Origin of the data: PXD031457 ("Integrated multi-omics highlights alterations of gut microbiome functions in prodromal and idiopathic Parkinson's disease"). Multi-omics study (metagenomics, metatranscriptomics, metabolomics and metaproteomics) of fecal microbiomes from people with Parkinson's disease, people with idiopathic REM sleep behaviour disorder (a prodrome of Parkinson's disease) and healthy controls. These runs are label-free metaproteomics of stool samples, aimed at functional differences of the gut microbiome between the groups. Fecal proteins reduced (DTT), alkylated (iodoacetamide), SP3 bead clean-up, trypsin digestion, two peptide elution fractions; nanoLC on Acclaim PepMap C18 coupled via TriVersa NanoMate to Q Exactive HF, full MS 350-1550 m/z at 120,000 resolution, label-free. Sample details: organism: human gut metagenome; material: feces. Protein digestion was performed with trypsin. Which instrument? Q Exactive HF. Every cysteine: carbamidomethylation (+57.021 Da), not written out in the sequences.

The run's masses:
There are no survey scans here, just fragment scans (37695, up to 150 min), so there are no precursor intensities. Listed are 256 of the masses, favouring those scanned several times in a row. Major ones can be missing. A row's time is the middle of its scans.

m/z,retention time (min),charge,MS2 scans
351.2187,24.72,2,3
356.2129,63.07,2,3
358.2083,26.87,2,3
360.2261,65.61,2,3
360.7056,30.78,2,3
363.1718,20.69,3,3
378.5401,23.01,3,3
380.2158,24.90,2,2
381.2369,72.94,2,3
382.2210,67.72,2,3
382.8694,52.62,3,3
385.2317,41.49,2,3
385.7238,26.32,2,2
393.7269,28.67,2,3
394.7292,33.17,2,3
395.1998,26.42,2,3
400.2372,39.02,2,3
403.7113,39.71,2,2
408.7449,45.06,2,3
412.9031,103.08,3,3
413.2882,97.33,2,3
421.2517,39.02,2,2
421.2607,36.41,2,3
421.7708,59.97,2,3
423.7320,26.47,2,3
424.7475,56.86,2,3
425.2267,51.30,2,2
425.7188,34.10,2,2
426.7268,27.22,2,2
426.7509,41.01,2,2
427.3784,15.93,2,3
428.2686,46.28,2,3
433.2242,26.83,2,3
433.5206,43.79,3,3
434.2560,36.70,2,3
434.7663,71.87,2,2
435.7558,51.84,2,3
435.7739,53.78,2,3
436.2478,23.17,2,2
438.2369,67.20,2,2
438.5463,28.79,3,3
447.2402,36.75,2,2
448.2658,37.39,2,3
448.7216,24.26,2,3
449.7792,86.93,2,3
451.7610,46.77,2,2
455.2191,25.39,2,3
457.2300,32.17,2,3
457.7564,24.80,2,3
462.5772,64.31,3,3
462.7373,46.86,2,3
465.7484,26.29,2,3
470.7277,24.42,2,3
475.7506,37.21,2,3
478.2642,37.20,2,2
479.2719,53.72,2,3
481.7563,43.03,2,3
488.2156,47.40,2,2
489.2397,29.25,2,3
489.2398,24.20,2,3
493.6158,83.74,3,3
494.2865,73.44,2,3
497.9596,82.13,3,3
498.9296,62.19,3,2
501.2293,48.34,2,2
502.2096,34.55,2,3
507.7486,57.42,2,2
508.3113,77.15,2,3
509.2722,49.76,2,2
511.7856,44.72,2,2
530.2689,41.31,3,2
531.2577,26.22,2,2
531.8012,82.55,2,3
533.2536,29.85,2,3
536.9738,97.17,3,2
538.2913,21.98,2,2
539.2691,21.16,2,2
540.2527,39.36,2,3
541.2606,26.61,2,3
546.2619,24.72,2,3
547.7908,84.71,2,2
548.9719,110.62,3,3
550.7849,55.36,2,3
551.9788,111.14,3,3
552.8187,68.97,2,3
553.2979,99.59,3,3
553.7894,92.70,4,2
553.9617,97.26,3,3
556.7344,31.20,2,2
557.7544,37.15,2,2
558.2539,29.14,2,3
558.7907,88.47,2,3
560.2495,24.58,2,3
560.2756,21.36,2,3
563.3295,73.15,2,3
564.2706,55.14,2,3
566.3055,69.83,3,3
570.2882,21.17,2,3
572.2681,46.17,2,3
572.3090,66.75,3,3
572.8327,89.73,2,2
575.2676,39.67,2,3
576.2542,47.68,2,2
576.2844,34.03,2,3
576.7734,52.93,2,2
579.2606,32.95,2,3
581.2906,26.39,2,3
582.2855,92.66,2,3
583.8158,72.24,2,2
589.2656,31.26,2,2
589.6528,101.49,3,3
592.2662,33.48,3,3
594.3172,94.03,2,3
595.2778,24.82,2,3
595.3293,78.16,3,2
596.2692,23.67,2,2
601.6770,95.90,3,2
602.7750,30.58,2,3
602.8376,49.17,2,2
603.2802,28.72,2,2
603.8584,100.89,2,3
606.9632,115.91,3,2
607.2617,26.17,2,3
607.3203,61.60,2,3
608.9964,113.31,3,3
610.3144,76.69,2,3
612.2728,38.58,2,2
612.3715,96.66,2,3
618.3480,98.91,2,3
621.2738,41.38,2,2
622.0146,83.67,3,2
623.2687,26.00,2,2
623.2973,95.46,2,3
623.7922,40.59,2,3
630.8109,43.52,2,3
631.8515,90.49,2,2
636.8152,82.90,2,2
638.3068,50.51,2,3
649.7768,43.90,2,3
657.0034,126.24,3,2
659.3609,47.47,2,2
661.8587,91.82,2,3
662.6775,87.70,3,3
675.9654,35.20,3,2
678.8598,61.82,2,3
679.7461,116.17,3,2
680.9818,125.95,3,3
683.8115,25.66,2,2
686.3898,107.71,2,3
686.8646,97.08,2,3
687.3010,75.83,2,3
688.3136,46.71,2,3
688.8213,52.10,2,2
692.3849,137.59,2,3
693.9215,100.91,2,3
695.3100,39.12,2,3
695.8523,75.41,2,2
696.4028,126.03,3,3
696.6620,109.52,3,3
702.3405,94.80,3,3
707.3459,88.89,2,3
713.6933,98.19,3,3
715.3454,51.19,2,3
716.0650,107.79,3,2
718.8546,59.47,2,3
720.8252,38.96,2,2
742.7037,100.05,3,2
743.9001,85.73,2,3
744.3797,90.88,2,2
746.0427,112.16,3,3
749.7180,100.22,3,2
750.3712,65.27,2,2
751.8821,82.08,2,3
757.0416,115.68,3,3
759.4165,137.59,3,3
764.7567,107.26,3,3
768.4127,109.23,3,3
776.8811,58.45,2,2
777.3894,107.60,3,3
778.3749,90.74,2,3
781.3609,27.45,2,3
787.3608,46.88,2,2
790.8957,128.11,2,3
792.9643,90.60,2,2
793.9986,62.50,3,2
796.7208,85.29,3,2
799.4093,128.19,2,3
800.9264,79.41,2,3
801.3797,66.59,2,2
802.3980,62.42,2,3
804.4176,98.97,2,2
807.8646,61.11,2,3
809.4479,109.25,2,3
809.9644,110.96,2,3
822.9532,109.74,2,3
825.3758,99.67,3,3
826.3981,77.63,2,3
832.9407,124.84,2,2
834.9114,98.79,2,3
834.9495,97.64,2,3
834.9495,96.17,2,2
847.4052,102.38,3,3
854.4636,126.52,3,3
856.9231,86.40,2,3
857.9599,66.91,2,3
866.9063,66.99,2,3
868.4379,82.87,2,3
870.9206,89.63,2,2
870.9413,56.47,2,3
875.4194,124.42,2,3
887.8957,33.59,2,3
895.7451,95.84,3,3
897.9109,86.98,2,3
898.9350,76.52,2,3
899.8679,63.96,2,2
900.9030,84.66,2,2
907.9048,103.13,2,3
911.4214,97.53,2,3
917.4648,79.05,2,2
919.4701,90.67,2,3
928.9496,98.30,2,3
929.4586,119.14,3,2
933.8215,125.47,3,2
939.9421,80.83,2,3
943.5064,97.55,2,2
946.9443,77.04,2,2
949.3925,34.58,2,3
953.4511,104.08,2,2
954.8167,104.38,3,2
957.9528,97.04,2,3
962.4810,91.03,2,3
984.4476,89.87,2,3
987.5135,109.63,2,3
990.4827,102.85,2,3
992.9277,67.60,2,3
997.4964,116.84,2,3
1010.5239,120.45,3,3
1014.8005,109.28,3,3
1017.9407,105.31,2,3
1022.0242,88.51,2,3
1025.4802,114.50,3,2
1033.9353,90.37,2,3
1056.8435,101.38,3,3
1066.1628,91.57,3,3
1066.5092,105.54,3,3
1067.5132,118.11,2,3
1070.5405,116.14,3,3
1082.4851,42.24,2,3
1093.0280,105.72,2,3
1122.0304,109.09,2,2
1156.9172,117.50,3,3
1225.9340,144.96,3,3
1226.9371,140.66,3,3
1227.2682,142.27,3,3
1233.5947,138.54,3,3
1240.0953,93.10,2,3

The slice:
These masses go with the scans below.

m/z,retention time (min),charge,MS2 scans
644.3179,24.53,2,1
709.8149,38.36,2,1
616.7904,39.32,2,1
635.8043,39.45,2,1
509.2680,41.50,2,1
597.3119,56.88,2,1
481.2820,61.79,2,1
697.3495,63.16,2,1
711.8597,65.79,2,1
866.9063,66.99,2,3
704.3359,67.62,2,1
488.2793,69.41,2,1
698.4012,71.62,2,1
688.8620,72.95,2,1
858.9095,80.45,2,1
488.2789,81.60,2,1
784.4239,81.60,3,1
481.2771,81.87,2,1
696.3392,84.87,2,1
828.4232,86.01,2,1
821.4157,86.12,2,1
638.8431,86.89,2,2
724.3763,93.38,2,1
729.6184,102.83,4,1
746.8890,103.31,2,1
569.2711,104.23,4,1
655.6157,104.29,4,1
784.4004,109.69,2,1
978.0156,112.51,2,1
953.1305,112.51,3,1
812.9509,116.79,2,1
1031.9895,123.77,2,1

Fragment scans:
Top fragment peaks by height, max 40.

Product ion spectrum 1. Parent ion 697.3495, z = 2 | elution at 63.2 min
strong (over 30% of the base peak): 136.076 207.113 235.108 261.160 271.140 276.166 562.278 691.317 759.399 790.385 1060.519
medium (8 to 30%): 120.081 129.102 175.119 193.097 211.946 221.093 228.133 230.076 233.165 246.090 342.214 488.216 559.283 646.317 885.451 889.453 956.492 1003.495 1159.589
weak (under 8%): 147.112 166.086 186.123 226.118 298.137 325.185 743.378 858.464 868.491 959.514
Possible peptides:
1. GYVDTVISPADTR - very high
Ions assigned: 175.119 y1; 276.166 y2; 559.283 y5; 646.317 y6; 759.399 y7; 858.464 y8; 959.514 y9; 221.093 b2; 193.097 a2; 136.076 Imm-Y

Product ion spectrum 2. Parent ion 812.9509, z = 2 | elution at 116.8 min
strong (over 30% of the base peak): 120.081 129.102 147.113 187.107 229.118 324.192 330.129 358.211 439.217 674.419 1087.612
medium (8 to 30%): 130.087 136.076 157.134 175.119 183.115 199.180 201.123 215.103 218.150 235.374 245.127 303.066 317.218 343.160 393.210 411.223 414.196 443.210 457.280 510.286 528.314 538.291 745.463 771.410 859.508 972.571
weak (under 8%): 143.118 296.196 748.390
Possible peptides:
1. [Gln->pyro-Glu]-QVIDVDLNAPFIVAK - very high
Ions assigned: 147.113 y1; 218.150 y2; 317.218 y3; 674.419 y6; 745.463 y7; 859.508 y8; 1087.612 y10; 324.192 b3; 439.217 b4; 538.291 b5; 129.102 y1-H2O; 130.087 y1-NH3; 201.123 y2-NH3; 748.390 b7-H2O; 183.115 a2; 296.196 a3; 411.223 a4; 187.107 int DV-CO; 215.103 int DV; 229.118 int ID; 245.127 int PF; 330.129 int DVD; 343.160 int DLN; 358.211 int PFI; 414.196 int DLNA; 443.210 int IDVD; 457.280 int PFIV; 528.314 int PFIVA; 120.081 Imm-F

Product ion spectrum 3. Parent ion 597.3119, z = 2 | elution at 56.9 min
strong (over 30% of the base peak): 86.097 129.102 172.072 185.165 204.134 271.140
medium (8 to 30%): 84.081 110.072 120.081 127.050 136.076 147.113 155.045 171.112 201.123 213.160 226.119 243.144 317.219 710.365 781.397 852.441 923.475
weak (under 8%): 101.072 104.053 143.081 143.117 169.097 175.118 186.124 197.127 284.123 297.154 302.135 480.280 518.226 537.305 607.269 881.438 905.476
Possible peptides:
1. GNVAAAETYLGK - very high
Ions assigned: 147.113 y1; 204.134 y2; 317.219 y3; 480.280 y4; 710.365 y6; 781.397 y7; 852.441 y8; 923.475 y9; 172.072 b2; 271.140 b3; 129.102 y1-H2O; 186.124 y2-H2O; 905.476 y9-H2O; 155.045 b2-NH3; 243.144 a3; 143.081 int AA; 143.117 int VA-CO; 171.112 int VA; 284.123 int AET-H2O; 302.135 int AET; 84.081 Imm-K-NH3; 86.097 Imm-L/I; 136.076 Imm-Y

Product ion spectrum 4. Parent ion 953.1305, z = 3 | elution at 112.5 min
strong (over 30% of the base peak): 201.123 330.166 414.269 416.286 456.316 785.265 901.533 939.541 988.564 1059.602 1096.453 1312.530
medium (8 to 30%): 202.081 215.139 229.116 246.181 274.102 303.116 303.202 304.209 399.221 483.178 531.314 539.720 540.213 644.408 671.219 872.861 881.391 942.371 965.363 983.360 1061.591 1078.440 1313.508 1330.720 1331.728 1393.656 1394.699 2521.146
Possible peptides:
1. HDESSDNPTLTDLTGDVASGSIIDLGVK with an M+1 precursor - very high
Ions assigned: 246.181 y2; 303.202 y3; 416.286 y4; 531.314 y5; 901.533 y9; 988.564 y10; 1059.602 y11; 1330.720 y14; 671.219 b6; 785.265 b7; 983.360 b9; 1096.453 b10; 1312.530 b12; 965.363 b9-H2O; 483.178 b9-H2O^2+; 1078.440 b10-H2O; 539.720 b10-H2O^2+; 540.213 b10-NH3^2+; 201.123 int SI; 215.139 int TL; 229.116 int DL; 274.102 int TGD; 330.166 int LTD; 399.221 int IDLG; 1331.728 y14 iso1

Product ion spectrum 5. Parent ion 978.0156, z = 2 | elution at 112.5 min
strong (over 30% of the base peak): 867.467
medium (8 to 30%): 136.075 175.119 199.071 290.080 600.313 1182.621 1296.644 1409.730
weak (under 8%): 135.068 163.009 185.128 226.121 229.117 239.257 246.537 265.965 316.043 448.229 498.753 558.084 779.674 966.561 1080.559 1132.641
Possible peptides:
1. ALFDVLDTNVPGLPQAER - high
Ions assigned: 175.119 y1; 600.313 y5; 867.467 y8; 1080.559 y10; 1296.644 y12; 1409.730 y13; 185.128 b2; 229.117 int LD

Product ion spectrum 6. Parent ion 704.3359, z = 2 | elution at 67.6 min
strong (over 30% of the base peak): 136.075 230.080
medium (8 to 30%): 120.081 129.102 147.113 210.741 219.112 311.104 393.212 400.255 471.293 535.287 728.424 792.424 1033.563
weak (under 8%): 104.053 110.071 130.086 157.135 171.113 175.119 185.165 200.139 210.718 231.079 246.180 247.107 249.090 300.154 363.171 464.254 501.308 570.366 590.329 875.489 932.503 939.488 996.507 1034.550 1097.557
Possible peptides:
1. YM[Oxidation]TGFGTVAAM[Oxidation]VK - very high
Ions assigned: 147.113 y1; 246.180 y2; 393.212 y3; 464.254 y4; 535.287 y5; 792.424 y8; 939.488 y9; 996.507 y10; 1097.557 y11; 311.104 b2; 129.102 y1-H2O; 130.086 y1-NH3; 400.255 y4-CH4SO; 471.293 y5-CH4SO; 728.424 y8-CH4SO; 875.489 y9-CH4SO; 1033.563 y11-CH4SO; 247.107 b2-CH4SO; 171.113 int VA; 231.079 int M[Oxidation]T-H2O; 249.090 int M[Oxidation]T; 104.053 Imm-M; 120.081 Imm-F; 136.075 Imm-Y

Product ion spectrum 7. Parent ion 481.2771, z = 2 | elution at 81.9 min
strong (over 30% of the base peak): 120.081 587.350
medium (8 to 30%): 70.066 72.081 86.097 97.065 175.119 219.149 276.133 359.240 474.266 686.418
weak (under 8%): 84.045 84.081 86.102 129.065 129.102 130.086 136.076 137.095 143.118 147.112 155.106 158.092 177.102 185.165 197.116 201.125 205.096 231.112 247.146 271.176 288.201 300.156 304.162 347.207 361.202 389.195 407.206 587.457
Possible peptides:
1. QFVVLNNK - high
Ions assigned: 147.112 y1; 686.418 y6; 276.133 b2; 474.266 b4; 587.350 b5; 129.102 y1-H2O; 130.086 y1-NH3; 347.207 a3; 219.149 int FV-CO; 247.146 int FV; 72.081 Imm-V; 84.045 Imm-Q-NH3; 84.081 Imm-K-NH3; 86.097 Imm-L/I; 120.081 Imm-F

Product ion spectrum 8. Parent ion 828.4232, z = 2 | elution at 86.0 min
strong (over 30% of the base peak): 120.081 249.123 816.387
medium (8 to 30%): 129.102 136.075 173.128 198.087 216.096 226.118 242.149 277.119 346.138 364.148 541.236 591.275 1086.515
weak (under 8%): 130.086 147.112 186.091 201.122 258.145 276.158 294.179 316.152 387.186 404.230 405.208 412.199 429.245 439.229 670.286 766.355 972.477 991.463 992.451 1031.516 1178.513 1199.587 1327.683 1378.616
Possible peptides: none found

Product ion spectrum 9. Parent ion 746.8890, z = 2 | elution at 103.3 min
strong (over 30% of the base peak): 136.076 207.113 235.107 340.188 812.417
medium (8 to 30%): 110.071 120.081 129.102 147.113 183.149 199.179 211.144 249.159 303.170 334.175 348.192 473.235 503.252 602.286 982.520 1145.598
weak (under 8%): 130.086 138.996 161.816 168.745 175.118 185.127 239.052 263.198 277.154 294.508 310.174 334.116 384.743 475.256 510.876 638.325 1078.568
Possible peptides:
1. AYLYGLPIEYYK - low
2. AYLYGLPLEYYK - low
I/L variants: identical fragment masses.
Ions assigned (first sequence): 147.113 y1; 310.174 y2; 473.235 y3; 602.286 y4; 812.417 y6; 982.520 y8; 1145.598 y9; 235.107 b2; 348.192 b3; 129.102 y1-H2O; 130.086 y1-NH3; 207.113 a2; 183.149 int LP-CO; 211.144 int LP; 249.159 int YL-CO; 277.154 int YL; 334.175 int LYG; 340.188 int PIE; 503.252 int PIEY; 136.076 Imm-Y

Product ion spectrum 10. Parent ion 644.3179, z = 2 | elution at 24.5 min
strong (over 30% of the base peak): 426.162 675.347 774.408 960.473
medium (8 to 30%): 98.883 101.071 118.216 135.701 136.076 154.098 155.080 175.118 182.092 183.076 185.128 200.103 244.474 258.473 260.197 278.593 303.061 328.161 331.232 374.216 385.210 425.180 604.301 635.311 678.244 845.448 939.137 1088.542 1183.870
Possible peptides:
1. QAQDAVATEAQR - very high
Ions assigned: 175.118 y1; 374.216 y3; 604.301 y5; 675.347 y6; 774.408 y7; 845.448 y8; 960.473 y9; 1088.542 y10; 200.103 b2; 328.161 b3; 182.092 b2-H2O; 183.076 b2-NH3; 425.180 b4-H2O; 426.162 b4-NH3; 101.071 a1; 635.311 prec-H2O^2+

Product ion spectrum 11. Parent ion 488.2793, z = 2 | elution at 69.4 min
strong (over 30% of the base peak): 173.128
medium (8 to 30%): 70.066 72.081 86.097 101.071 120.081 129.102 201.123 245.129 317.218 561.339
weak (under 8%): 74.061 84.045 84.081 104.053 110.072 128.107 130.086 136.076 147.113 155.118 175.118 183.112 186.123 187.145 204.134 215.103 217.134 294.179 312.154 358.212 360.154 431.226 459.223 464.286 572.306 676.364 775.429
Possible peptides:
1. TVVDPFIGK - very high
Ions assigned: 147.113 y1; 204.134 y2; 317.218 y3; 464.286 y4; 561.339 y5; 676.364 y6; 775.429 y7; 201.123 b2; 129.102 y1-H2O; 130.086 y1-NH3; 186.123 y2-H2O; 183.112 b2-H2O; 74.061 a1; 173.128 a2; 215.103 int VD; 217.134 int PF-CO; 245.129 int PF; 312.154 int VDP; 358.212 int PFI; 360.154 int DPF; 459.223 int VDPF; 70.066 Imm-P; 72.081 Imm-V; 84.081 Imm-K-NH3; 86.097 Imm-L/I; 120.081 Imm-F

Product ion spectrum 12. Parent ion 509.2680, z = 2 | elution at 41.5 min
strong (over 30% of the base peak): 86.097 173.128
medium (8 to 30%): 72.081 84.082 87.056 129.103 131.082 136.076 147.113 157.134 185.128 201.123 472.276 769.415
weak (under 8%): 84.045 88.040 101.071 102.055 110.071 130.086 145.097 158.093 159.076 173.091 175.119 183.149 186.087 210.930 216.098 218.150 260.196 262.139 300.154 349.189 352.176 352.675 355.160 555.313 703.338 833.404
Possible peptides:
1. LADVM[Oxidation]PIDK - very high
Ions assigned: 147.113 y1; 262.139 y2; 472.276 y4; 833.404 y7; 185.128 b2; 300.154 b3; 129.103 y1-H2O; 130.086 y1-NH3; 555.313 y5-CH4SO; 157.134 a2; 72.081 Imm-V; 84.082 Imm-K-NH3; 86.097 Imm-L/I; 88.040 Imm-D

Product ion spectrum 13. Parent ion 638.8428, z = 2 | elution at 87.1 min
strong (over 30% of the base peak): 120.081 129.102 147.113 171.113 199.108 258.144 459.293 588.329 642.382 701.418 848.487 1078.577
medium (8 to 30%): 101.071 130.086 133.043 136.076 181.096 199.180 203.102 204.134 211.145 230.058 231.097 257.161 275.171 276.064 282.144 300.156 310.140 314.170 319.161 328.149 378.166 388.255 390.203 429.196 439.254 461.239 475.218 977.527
Possible peptides:
1. TPTEFIEALQK - very high
Ions assigned: 147.113 y1; 275.171 y2; 388.255 y3; 459.293 y4; 588.329 y5; 701.418 y6; 848.487 y7; 977.527 y8; 1078.577 y9; 199.108 b2; 300.156 b3; 429.196 b4; 129.102 y1-H2O; 130.086 y1-NH3; 257.161 y2-H2O; 258.144 y2-NH3; 181.096 b2-H2O; 282.144 b3-H2O; 171.113 a2; 203.102 int TE-CO; 231.097 int TE; 310.140 int PTE-H2O; 314.170 int IEA; 328.149 int PTE; 378.166 int TEF; 390.203 int EFI; 461.239 int FIEA; 475.218 int PTEF; 101.071 Imm-Q; 120.081 Imm-F

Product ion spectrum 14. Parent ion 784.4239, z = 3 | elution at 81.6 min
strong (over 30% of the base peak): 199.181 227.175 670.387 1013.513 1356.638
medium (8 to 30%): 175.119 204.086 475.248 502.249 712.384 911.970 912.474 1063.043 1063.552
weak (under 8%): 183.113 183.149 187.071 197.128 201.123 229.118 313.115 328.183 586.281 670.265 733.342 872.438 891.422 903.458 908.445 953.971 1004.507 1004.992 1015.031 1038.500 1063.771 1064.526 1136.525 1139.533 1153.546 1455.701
Possible peptides: unassigned

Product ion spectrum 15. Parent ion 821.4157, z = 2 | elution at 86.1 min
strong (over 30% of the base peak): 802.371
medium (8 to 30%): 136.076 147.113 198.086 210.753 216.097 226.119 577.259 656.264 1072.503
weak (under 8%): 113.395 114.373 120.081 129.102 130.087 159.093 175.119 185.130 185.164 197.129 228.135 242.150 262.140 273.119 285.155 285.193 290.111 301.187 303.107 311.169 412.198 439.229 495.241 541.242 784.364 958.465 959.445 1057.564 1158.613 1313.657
Possible peptides:
1. GSALGALNGVPQWEDK - very high
Ions assigned: 147.113 y1; 262.140 y2; 577.259 y4; 802.371 y6; 958.465 y8; 1072.503 y9; 1313.657 y12; 216.097 b3; 129.102 y1-H2O; 130.087 y1-NH3; 784.364 y6-H2O; 198.086 b3-H2O; 311.169 b4-H2O; 439.229 b6-H2O; 185.130 int AL; 197.129 int VP; 226.119 int PQ; 228.135 int LN; 242.150 int ALG; 285.155 int LNG; 412.198 int PQW; 541.242 int PQWE; 656.264 int PQWED; 159.093 Imm-W

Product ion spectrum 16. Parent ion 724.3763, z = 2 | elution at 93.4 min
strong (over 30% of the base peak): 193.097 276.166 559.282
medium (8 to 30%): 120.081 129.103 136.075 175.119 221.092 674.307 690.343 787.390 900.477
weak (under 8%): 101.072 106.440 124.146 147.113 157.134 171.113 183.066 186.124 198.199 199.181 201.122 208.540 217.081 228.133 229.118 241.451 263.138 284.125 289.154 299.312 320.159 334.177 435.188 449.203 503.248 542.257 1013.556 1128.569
Possible peptides:
1. GYVDLIIDPADTR - very high
Ions assigned: 175.119 y1; 276.166 y2; 559.282 y5; 674.307 y6; 787.390 y7; 900.477 y8; 1013.556 y9; 1128.569 y10; 221.092 b2; 320.159 b3; 435.188 b4; 542.257 y5-NH3; 193.097 a2; 201.122 int DL-CO; 217.081 int DT; 229.118 int DL; 263.138 int YV; 284.125 int DPA; 136.075 Imm-Y

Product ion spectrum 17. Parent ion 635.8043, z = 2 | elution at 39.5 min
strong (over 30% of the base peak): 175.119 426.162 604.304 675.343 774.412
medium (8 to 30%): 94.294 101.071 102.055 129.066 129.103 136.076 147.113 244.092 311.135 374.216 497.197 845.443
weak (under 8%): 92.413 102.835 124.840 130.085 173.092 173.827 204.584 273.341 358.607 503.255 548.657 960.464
Against scan 10, the neutral mass is about 17.03 Da lighter. Shared peaks include that scan's y1, y3, y5, y6, y7, y8 and y9. Shifted by that mass: that scan's b3 to 311.135.
Possible peptides:
1. [Gln->pyro-Glu]-QAQDAVATEAQR - very high
Ions assigned: 175.119 y1; 374.216 y3; 503.255 y4; 604.304 y5; 675.343 y6; 774.412 y7; 845.443 y8; 960.464 y9; 311.135 b3; 426.162 b4; 497.197 b5; 173.092 int AT; 244.092 int QD; 101.071 Imm-Q; 102.055 Imm-E

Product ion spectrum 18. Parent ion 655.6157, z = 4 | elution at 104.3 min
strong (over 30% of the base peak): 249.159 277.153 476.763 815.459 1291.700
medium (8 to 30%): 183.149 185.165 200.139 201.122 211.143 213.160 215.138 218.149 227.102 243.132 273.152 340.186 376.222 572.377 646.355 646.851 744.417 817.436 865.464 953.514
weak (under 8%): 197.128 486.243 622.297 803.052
Possible peptides:
1. LYVLEGSKPIEVPELHAGDIGAIAK - high
Ions assigned: 218.149 y2; 572.377 y6; 744.417 y8; 815.459 y9; 476.763 y10^2+; 1291.700 y13; 646.355 y13^2+; 865.464 y17^2+; 277.153 b2; 376.222 b3; 200.139 y2-H2O; 201.122 y2-NH3; 249.159 a2; 183.149 int PI-CO; 185.165 int VL-CO; 197.128 int VP; 211.143 int PI; 213.160 int VL; 215.138 int LE-CO; 227.102 int PE; 243.132 int LE; 273.152 int GSK; 340.186 int PIE; 646.851 y13^2+ iso1

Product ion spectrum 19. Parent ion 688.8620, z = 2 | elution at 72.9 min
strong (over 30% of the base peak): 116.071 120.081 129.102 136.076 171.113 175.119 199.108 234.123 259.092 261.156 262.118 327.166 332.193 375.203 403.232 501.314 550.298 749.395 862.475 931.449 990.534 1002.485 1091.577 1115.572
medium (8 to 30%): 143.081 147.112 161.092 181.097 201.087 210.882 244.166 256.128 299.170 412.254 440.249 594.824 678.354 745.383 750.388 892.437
Possible peptides:
1. STPTGAIAQFAAGGK - very high
Ions assigned: 147.112 y1; 261.156 y3; 332.193 y4; 403.232 y5; 550.298 y6; 678.354 y7; 749.395 y8; 375.203 y8^2+; 862.475 y9; 990.534 y11; 1091.577 y12; 594.824 y13^2+; 129.102 y1-H2O; 161.092 a2; 256.128 int PTG; 327.166 int PTGA; 440.249 int PTGAI; 120.081 Imm-F

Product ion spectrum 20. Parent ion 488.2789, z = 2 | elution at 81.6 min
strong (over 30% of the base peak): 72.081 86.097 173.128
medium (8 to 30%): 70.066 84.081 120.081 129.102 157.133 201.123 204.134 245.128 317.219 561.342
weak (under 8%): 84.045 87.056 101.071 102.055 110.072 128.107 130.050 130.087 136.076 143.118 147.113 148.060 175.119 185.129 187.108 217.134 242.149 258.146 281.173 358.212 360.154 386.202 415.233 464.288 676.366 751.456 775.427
Same precursor as scan 11, but 12 min later. Recurring here: scan 11's b2, y1, y2, y3, y4, y5, y6 and y7.
Possible peptides:
1. TVVDPFIGK - very high
Ions assigned: 147.113 y1; 204.134 y2; 317.219 y3; 464.288 y4; 561.342 y5; 281.173 y5^2+; 676.366 y6; 775.427 y7; 201.123 b2; 129.102 y1-H2O; 130.087 y1-NH3; 187.108 y2-NH3; 173.128 a2; 217.134 int PF-CO; 245.128 int PF; 358.212 int PFI; 360.154 int DPF; 415.233 int PFIG; 70.066 Imm-P; 72.081 Imm-V; 84.081 Imm-K-NH3; 86.097 Imm-L/I; 120.081 Imm-F

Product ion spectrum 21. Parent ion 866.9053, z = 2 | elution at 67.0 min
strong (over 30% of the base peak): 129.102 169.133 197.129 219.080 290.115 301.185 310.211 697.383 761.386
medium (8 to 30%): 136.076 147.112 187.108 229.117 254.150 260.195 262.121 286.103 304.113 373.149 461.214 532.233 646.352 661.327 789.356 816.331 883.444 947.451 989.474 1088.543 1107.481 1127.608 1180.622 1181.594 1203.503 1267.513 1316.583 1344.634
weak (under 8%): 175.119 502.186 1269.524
Possible peptides:
1. GVPVICCGEPM[Oxidation]QELK - very high
Ions assigned: 147.112 y1; 260.195 y2; 761.386 y6; 947.451 y8; 1107.481 y9; 1267.513 y10; 254.150 b3; 697.383 y6-CH4SO; 129.102 a2; 310.211 int PVI

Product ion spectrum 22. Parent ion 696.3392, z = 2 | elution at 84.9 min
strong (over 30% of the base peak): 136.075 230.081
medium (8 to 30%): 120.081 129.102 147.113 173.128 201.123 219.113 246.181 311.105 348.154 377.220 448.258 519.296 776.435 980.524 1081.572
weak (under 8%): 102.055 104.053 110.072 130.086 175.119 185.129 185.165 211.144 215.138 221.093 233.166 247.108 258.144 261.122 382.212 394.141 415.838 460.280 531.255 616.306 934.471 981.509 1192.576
Relative to scan 6, this peptide measures about 15.99 Da lighter. Shared peaks include scan 6's b2, y1 and y2. Shifted by that mass: scan 6's y3 to 377.220, y4 to 448.258, y5 to 519.296, y8 to 776.435, y10 to 980.524.
Possible peptides:
1. YM[Oxidation]TGFGTVAAMVK - very high
Ions assigned: 147.113 y1; 246.181 y2; 377.220 y3; 448.258 y4; 519.296 y5; 776.435 y8; 980.524 y10; 1081.572 y11; 311.105 b2; 129.102 y1-H2O; 130.086 y1-NH3; 247.108 b2-CH4SO; 348.154 b3-CH4SO; 394.141 b3-H2O; 173.128 int TV-CO; 201.123 int TV; 258.144 int GTV; 104.053 Imm-M; 120.081 Imm-F; 136.075 Imm-Y

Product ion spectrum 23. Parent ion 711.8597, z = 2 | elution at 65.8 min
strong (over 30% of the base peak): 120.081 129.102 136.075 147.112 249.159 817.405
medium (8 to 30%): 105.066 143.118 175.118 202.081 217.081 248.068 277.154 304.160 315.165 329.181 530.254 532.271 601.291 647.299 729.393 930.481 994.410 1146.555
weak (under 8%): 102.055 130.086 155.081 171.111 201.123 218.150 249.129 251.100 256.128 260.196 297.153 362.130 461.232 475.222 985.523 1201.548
Possible peptides:
1. LYSELGLDADQAK - low
2. IYSELGLDADQAK - low
I/L variants: identical fragment masses.
Ions assigned (first sequence): 147.112 y1; 218.150 y2; 461.232 y4; 532.271 y5; 647.299 y6; 817.405 y8; 930.481 y9; 1146.555 y11; 277.154 b2; 129.102 y1-H2O; 130.086 y1-NH3; 201.123 y2-NH3; 329.181 y3-NH3; 475.222 b4-H2O; 249.159 a2; 143.118 int LG-CO; 171.111 int LG; 217.081 int SE; 251.100 int YS; 102.055 Imm-E; 136.075 Imm-Y

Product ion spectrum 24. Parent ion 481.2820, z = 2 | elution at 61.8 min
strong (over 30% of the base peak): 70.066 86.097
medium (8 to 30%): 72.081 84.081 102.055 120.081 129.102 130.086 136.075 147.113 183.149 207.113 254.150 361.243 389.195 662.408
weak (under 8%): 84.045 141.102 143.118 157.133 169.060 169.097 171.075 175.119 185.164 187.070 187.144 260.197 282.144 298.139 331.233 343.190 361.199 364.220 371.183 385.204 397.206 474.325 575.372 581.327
Possible peptides:
1. EGISTLTLK - very high
Ions assigned: 147.113 y1; 260.197 y2; 361.243 y3; 474.325 y4; 575.372 y5; 662.408 y6; 187.070 b2; 129.102 y1-H2O; 130.086 y1-NH3; 169.060 b2-H2O; 282.144 b3-H2O; 102.055 a1; 84.045 Imm-E-H2O; 84.081 Imm-K-NH3; 86.097 Imm-L/I

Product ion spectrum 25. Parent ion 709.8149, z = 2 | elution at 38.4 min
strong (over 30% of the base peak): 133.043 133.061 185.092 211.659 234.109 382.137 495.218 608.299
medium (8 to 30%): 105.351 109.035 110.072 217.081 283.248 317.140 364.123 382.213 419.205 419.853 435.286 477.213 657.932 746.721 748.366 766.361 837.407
Possible peptides:
1. EDHIISAASCTTN - very high
Ions assigned: 133.061 y1; 234.109 y2; 382.137 b3; 495.218 b4; 608.299 b5; 766.361 b7; 837.407 b8; 419.205 b8^2+; 317.140 y3-H2O; 364.123 b3-H2O; 477.213 b4-H2O; 748.366 b7-H2O; 217.081 a2; 110.072 Imm-H; 133.043 Imm-C(cam)

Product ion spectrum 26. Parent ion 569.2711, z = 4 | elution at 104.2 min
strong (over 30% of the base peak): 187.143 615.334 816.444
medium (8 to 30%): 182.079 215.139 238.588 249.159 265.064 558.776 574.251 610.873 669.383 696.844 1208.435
Possible peptides:
1. TLASYADCYINDAFGTAHRK - high
Ions assigned: 669.383 y6; 816.444 y7; 558.776 y10^2+; 615.334 y11^2+; 696.844 y12^2+; 215.139 b2; 187.143 a2

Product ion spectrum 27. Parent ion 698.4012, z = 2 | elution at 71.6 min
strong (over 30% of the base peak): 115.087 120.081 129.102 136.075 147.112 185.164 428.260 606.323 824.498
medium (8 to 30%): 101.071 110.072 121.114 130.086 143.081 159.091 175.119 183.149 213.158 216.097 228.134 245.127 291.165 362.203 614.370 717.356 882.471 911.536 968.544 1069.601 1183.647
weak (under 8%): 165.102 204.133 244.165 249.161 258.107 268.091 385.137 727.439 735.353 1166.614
Possible peptides:
1. VLNTGSPISVPVGR - very high
Ions assigned: 175.119 y1; 428.260 y4; 614.370 y6; 727.439 y7; 824.498 y8; 911.536 y9; 1069.601 y11; 1183.647 y12; 213.158 b2; 968.544 b10; 1166.614 y12-NH3; 185.164 a2; 216.097 int NT; 228.134 int LN

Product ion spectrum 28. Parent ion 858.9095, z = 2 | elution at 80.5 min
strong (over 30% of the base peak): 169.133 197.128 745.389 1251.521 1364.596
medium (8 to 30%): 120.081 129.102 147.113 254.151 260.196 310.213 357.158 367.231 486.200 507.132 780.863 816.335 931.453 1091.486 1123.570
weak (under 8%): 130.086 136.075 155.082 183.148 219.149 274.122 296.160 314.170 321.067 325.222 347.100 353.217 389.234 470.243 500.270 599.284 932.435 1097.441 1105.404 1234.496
Relative to scan 21, the neutral mass is about 15.99 Da lighter. Recurring here: scan 21's b3, y1 and y2. Moved by the same mass: scan 21's y6 to 745.389, y8 to 931.453, y9 to 1091.486, y10 to 1251.521.
Possible peptides:
1. GVPVICCGEPMQELK - very high
Ions assigned: 147.113 y1; 260.196 y2; 389.234 y3; 745.389 y6; 931.453 y8; 1091.486 y9; 1251.521 y10; 1364.596 y11; 780.863 y13^2+; 254.151 b3; 353.217 b4; 130.086 y1-NH3; 500.270 y4-NH3; 1234.496 y10-NH3; 129.102 a2; 325.222 a4; 169.133 int VP-CO; 197.128 int VP; 274.122 int IC; 310.213 int PVI; 321.067 int CC; 347.100 int CGE; 357.158 int PMQ; 470.243 int PVIC; 486.200 int EPMQ; 507.132 int CCGE; 599.284 int PMQEL

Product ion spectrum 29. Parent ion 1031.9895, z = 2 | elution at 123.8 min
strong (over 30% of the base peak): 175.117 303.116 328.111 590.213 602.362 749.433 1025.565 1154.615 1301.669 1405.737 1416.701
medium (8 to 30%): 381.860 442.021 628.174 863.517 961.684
Possible peptides:
1. ATPDDFDFEYIFGTLGVR - high
Ions assigned: 175.117 y1; 602.362 y6; 749.433 y7; 1025.565 y9; 1154.615 y10; 1301.669 y11; 1416.701 y12; 328.111 int PDD

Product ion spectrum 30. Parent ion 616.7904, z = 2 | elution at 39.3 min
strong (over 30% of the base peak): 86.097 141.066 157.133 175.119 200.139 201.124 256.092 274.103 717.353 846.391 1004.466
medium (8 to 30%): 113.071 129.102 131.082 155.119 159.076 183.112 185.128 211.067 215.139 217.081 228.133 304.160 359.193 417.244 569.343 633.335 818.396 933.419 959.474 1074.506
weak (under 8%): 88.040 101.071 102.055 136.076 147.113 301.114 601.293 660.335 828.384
Possible peptides:
1. GTDLEGNEIER - very high
Ions assigned: 175.119 y1; 304.160 y2; 417.244 y3; 660.335 y5; 717.353 y6; 846.391 y7; 959.474 y8; 1074.506 y9; 159.076 b2; 274.103 b3; 828.384 y7-H2O; 141.066 b2-H2O; 256.092 b3-H2O; 131.082 a2; 217.081 int TD; 301.114 int EGN; 86.097 Imm-L/I; 88.040 Imm-D; 102.055 Imm-E

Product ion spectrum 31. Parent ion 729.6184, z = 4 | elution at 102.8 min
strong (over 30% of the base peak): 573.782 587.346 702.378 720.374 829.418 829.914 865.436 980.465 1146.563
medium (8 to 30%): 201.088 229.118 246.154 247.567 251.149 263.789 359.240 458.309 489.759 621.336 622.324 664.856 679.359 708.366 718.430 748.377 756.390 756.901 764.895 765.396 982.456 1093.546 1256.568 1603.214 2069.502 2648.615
Possible peptides: no peptide assigned

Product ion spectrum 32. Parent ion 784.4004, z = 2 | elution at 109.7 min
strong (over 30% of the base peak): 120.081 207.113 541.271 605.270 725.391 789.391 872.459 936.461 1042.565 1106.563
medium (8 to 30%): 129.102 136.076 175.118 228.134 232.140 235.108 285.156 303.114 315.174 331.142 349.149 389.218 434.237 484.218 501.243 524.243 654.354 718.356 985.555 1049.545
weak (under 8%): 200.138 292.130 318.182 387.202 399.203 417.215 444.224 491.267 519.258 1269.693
Possible peptides:
1. SFGGIGIFAIPEM[Oxidation]GR - very high
Ions assigned: 175.118 y1; 232.140 y2; 605.270 y5; 718.356 y6; 789.391 y7; 936.461 y8; 1049.545 y9; 1106.563 y10; 235.108 b2; 292.130 b3; 349.149 b4; 519.258 b6; 315.174 y3-CH4SO; 541.271 y5-CH4SO; 654.354 y6-CH4SO; 725.391 y7-CH4SO; 872.459 y8-CH4SO; 1269.693 y13-CH4SO; 331.142 b4-H2O; 444.224 b5-H2O; 501.243 b6-H2O; 1042.565 b11-H2O; 207.113 a2; 228.134 int GGI; 285.156 int GGIG; 318.182 int GIF; 389.218 int GIFA; 120.081 Imm-F

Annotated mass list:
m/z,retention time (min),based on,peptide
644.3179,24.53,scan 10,QAQDAVATEAQR
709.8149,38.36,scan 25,EDHIISAASCTTN
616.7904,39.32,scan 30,GTDLEGNEIER
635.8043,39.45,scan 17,[Gln->pyro-Glu]-QAQDAVATEAQR
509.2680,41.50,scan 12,LADVM[Oxidation]PIDK
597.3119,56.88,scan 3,GNVAAAETYLGK
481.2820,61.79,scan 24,EGISTLTLK
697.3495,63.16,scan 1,GYVDTVISPADTR
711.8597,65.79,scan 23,LYSELGLDADQAK (I or L uncertain)
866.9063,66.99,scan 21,GVPVICCGEPM[Oxidation]QELK
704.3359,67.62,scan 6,YM[Oxidation]TGFGTVAAM[Oxidation]VK
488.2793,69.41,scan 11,TVVDPFIGK
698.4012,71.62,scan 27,VLNTGSPISVPVGR
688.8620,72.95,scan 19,STPTGAIAQFAAGGK
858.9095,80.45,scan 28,GVPVICCGEPMQELK
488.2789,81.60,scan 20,TVVDPFIGK
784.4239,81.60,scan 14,no label
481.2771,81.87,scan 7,QFVVLNNK
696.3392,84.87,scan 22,YM[Oxidation]TGFGTVAAMVK
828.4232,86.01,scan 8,no label
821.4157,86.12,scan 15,GSALGALNGVPQWEDK
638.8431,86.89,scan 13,TPTEFIEALQK
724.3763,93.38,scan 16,GYVDLIIDPADTR
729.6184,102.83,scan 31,no label
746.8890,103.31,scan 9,AYLYGLPIEYYK (I or L uncertain)
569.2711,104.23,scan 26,TLASYADCYINDAFGTAHRK
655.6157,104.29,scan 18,LYVLEGSKPIEVPELHAGDIGAIAK
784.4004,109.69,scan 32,SFGGIGIFAIPEM[Oxidation]GR
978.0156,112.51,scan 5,ALFDVLDTNVPGLPQAER
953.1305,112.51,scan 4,HDESSDNPTLTDLTGDVASGSIIDLGVK with an M+1 precursor
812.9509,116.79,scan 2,[Gln->pyro-Glu]-QVIDVDLNAPFIVAK
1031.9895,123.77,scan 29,ATPDDFDFEYIFGTLGVR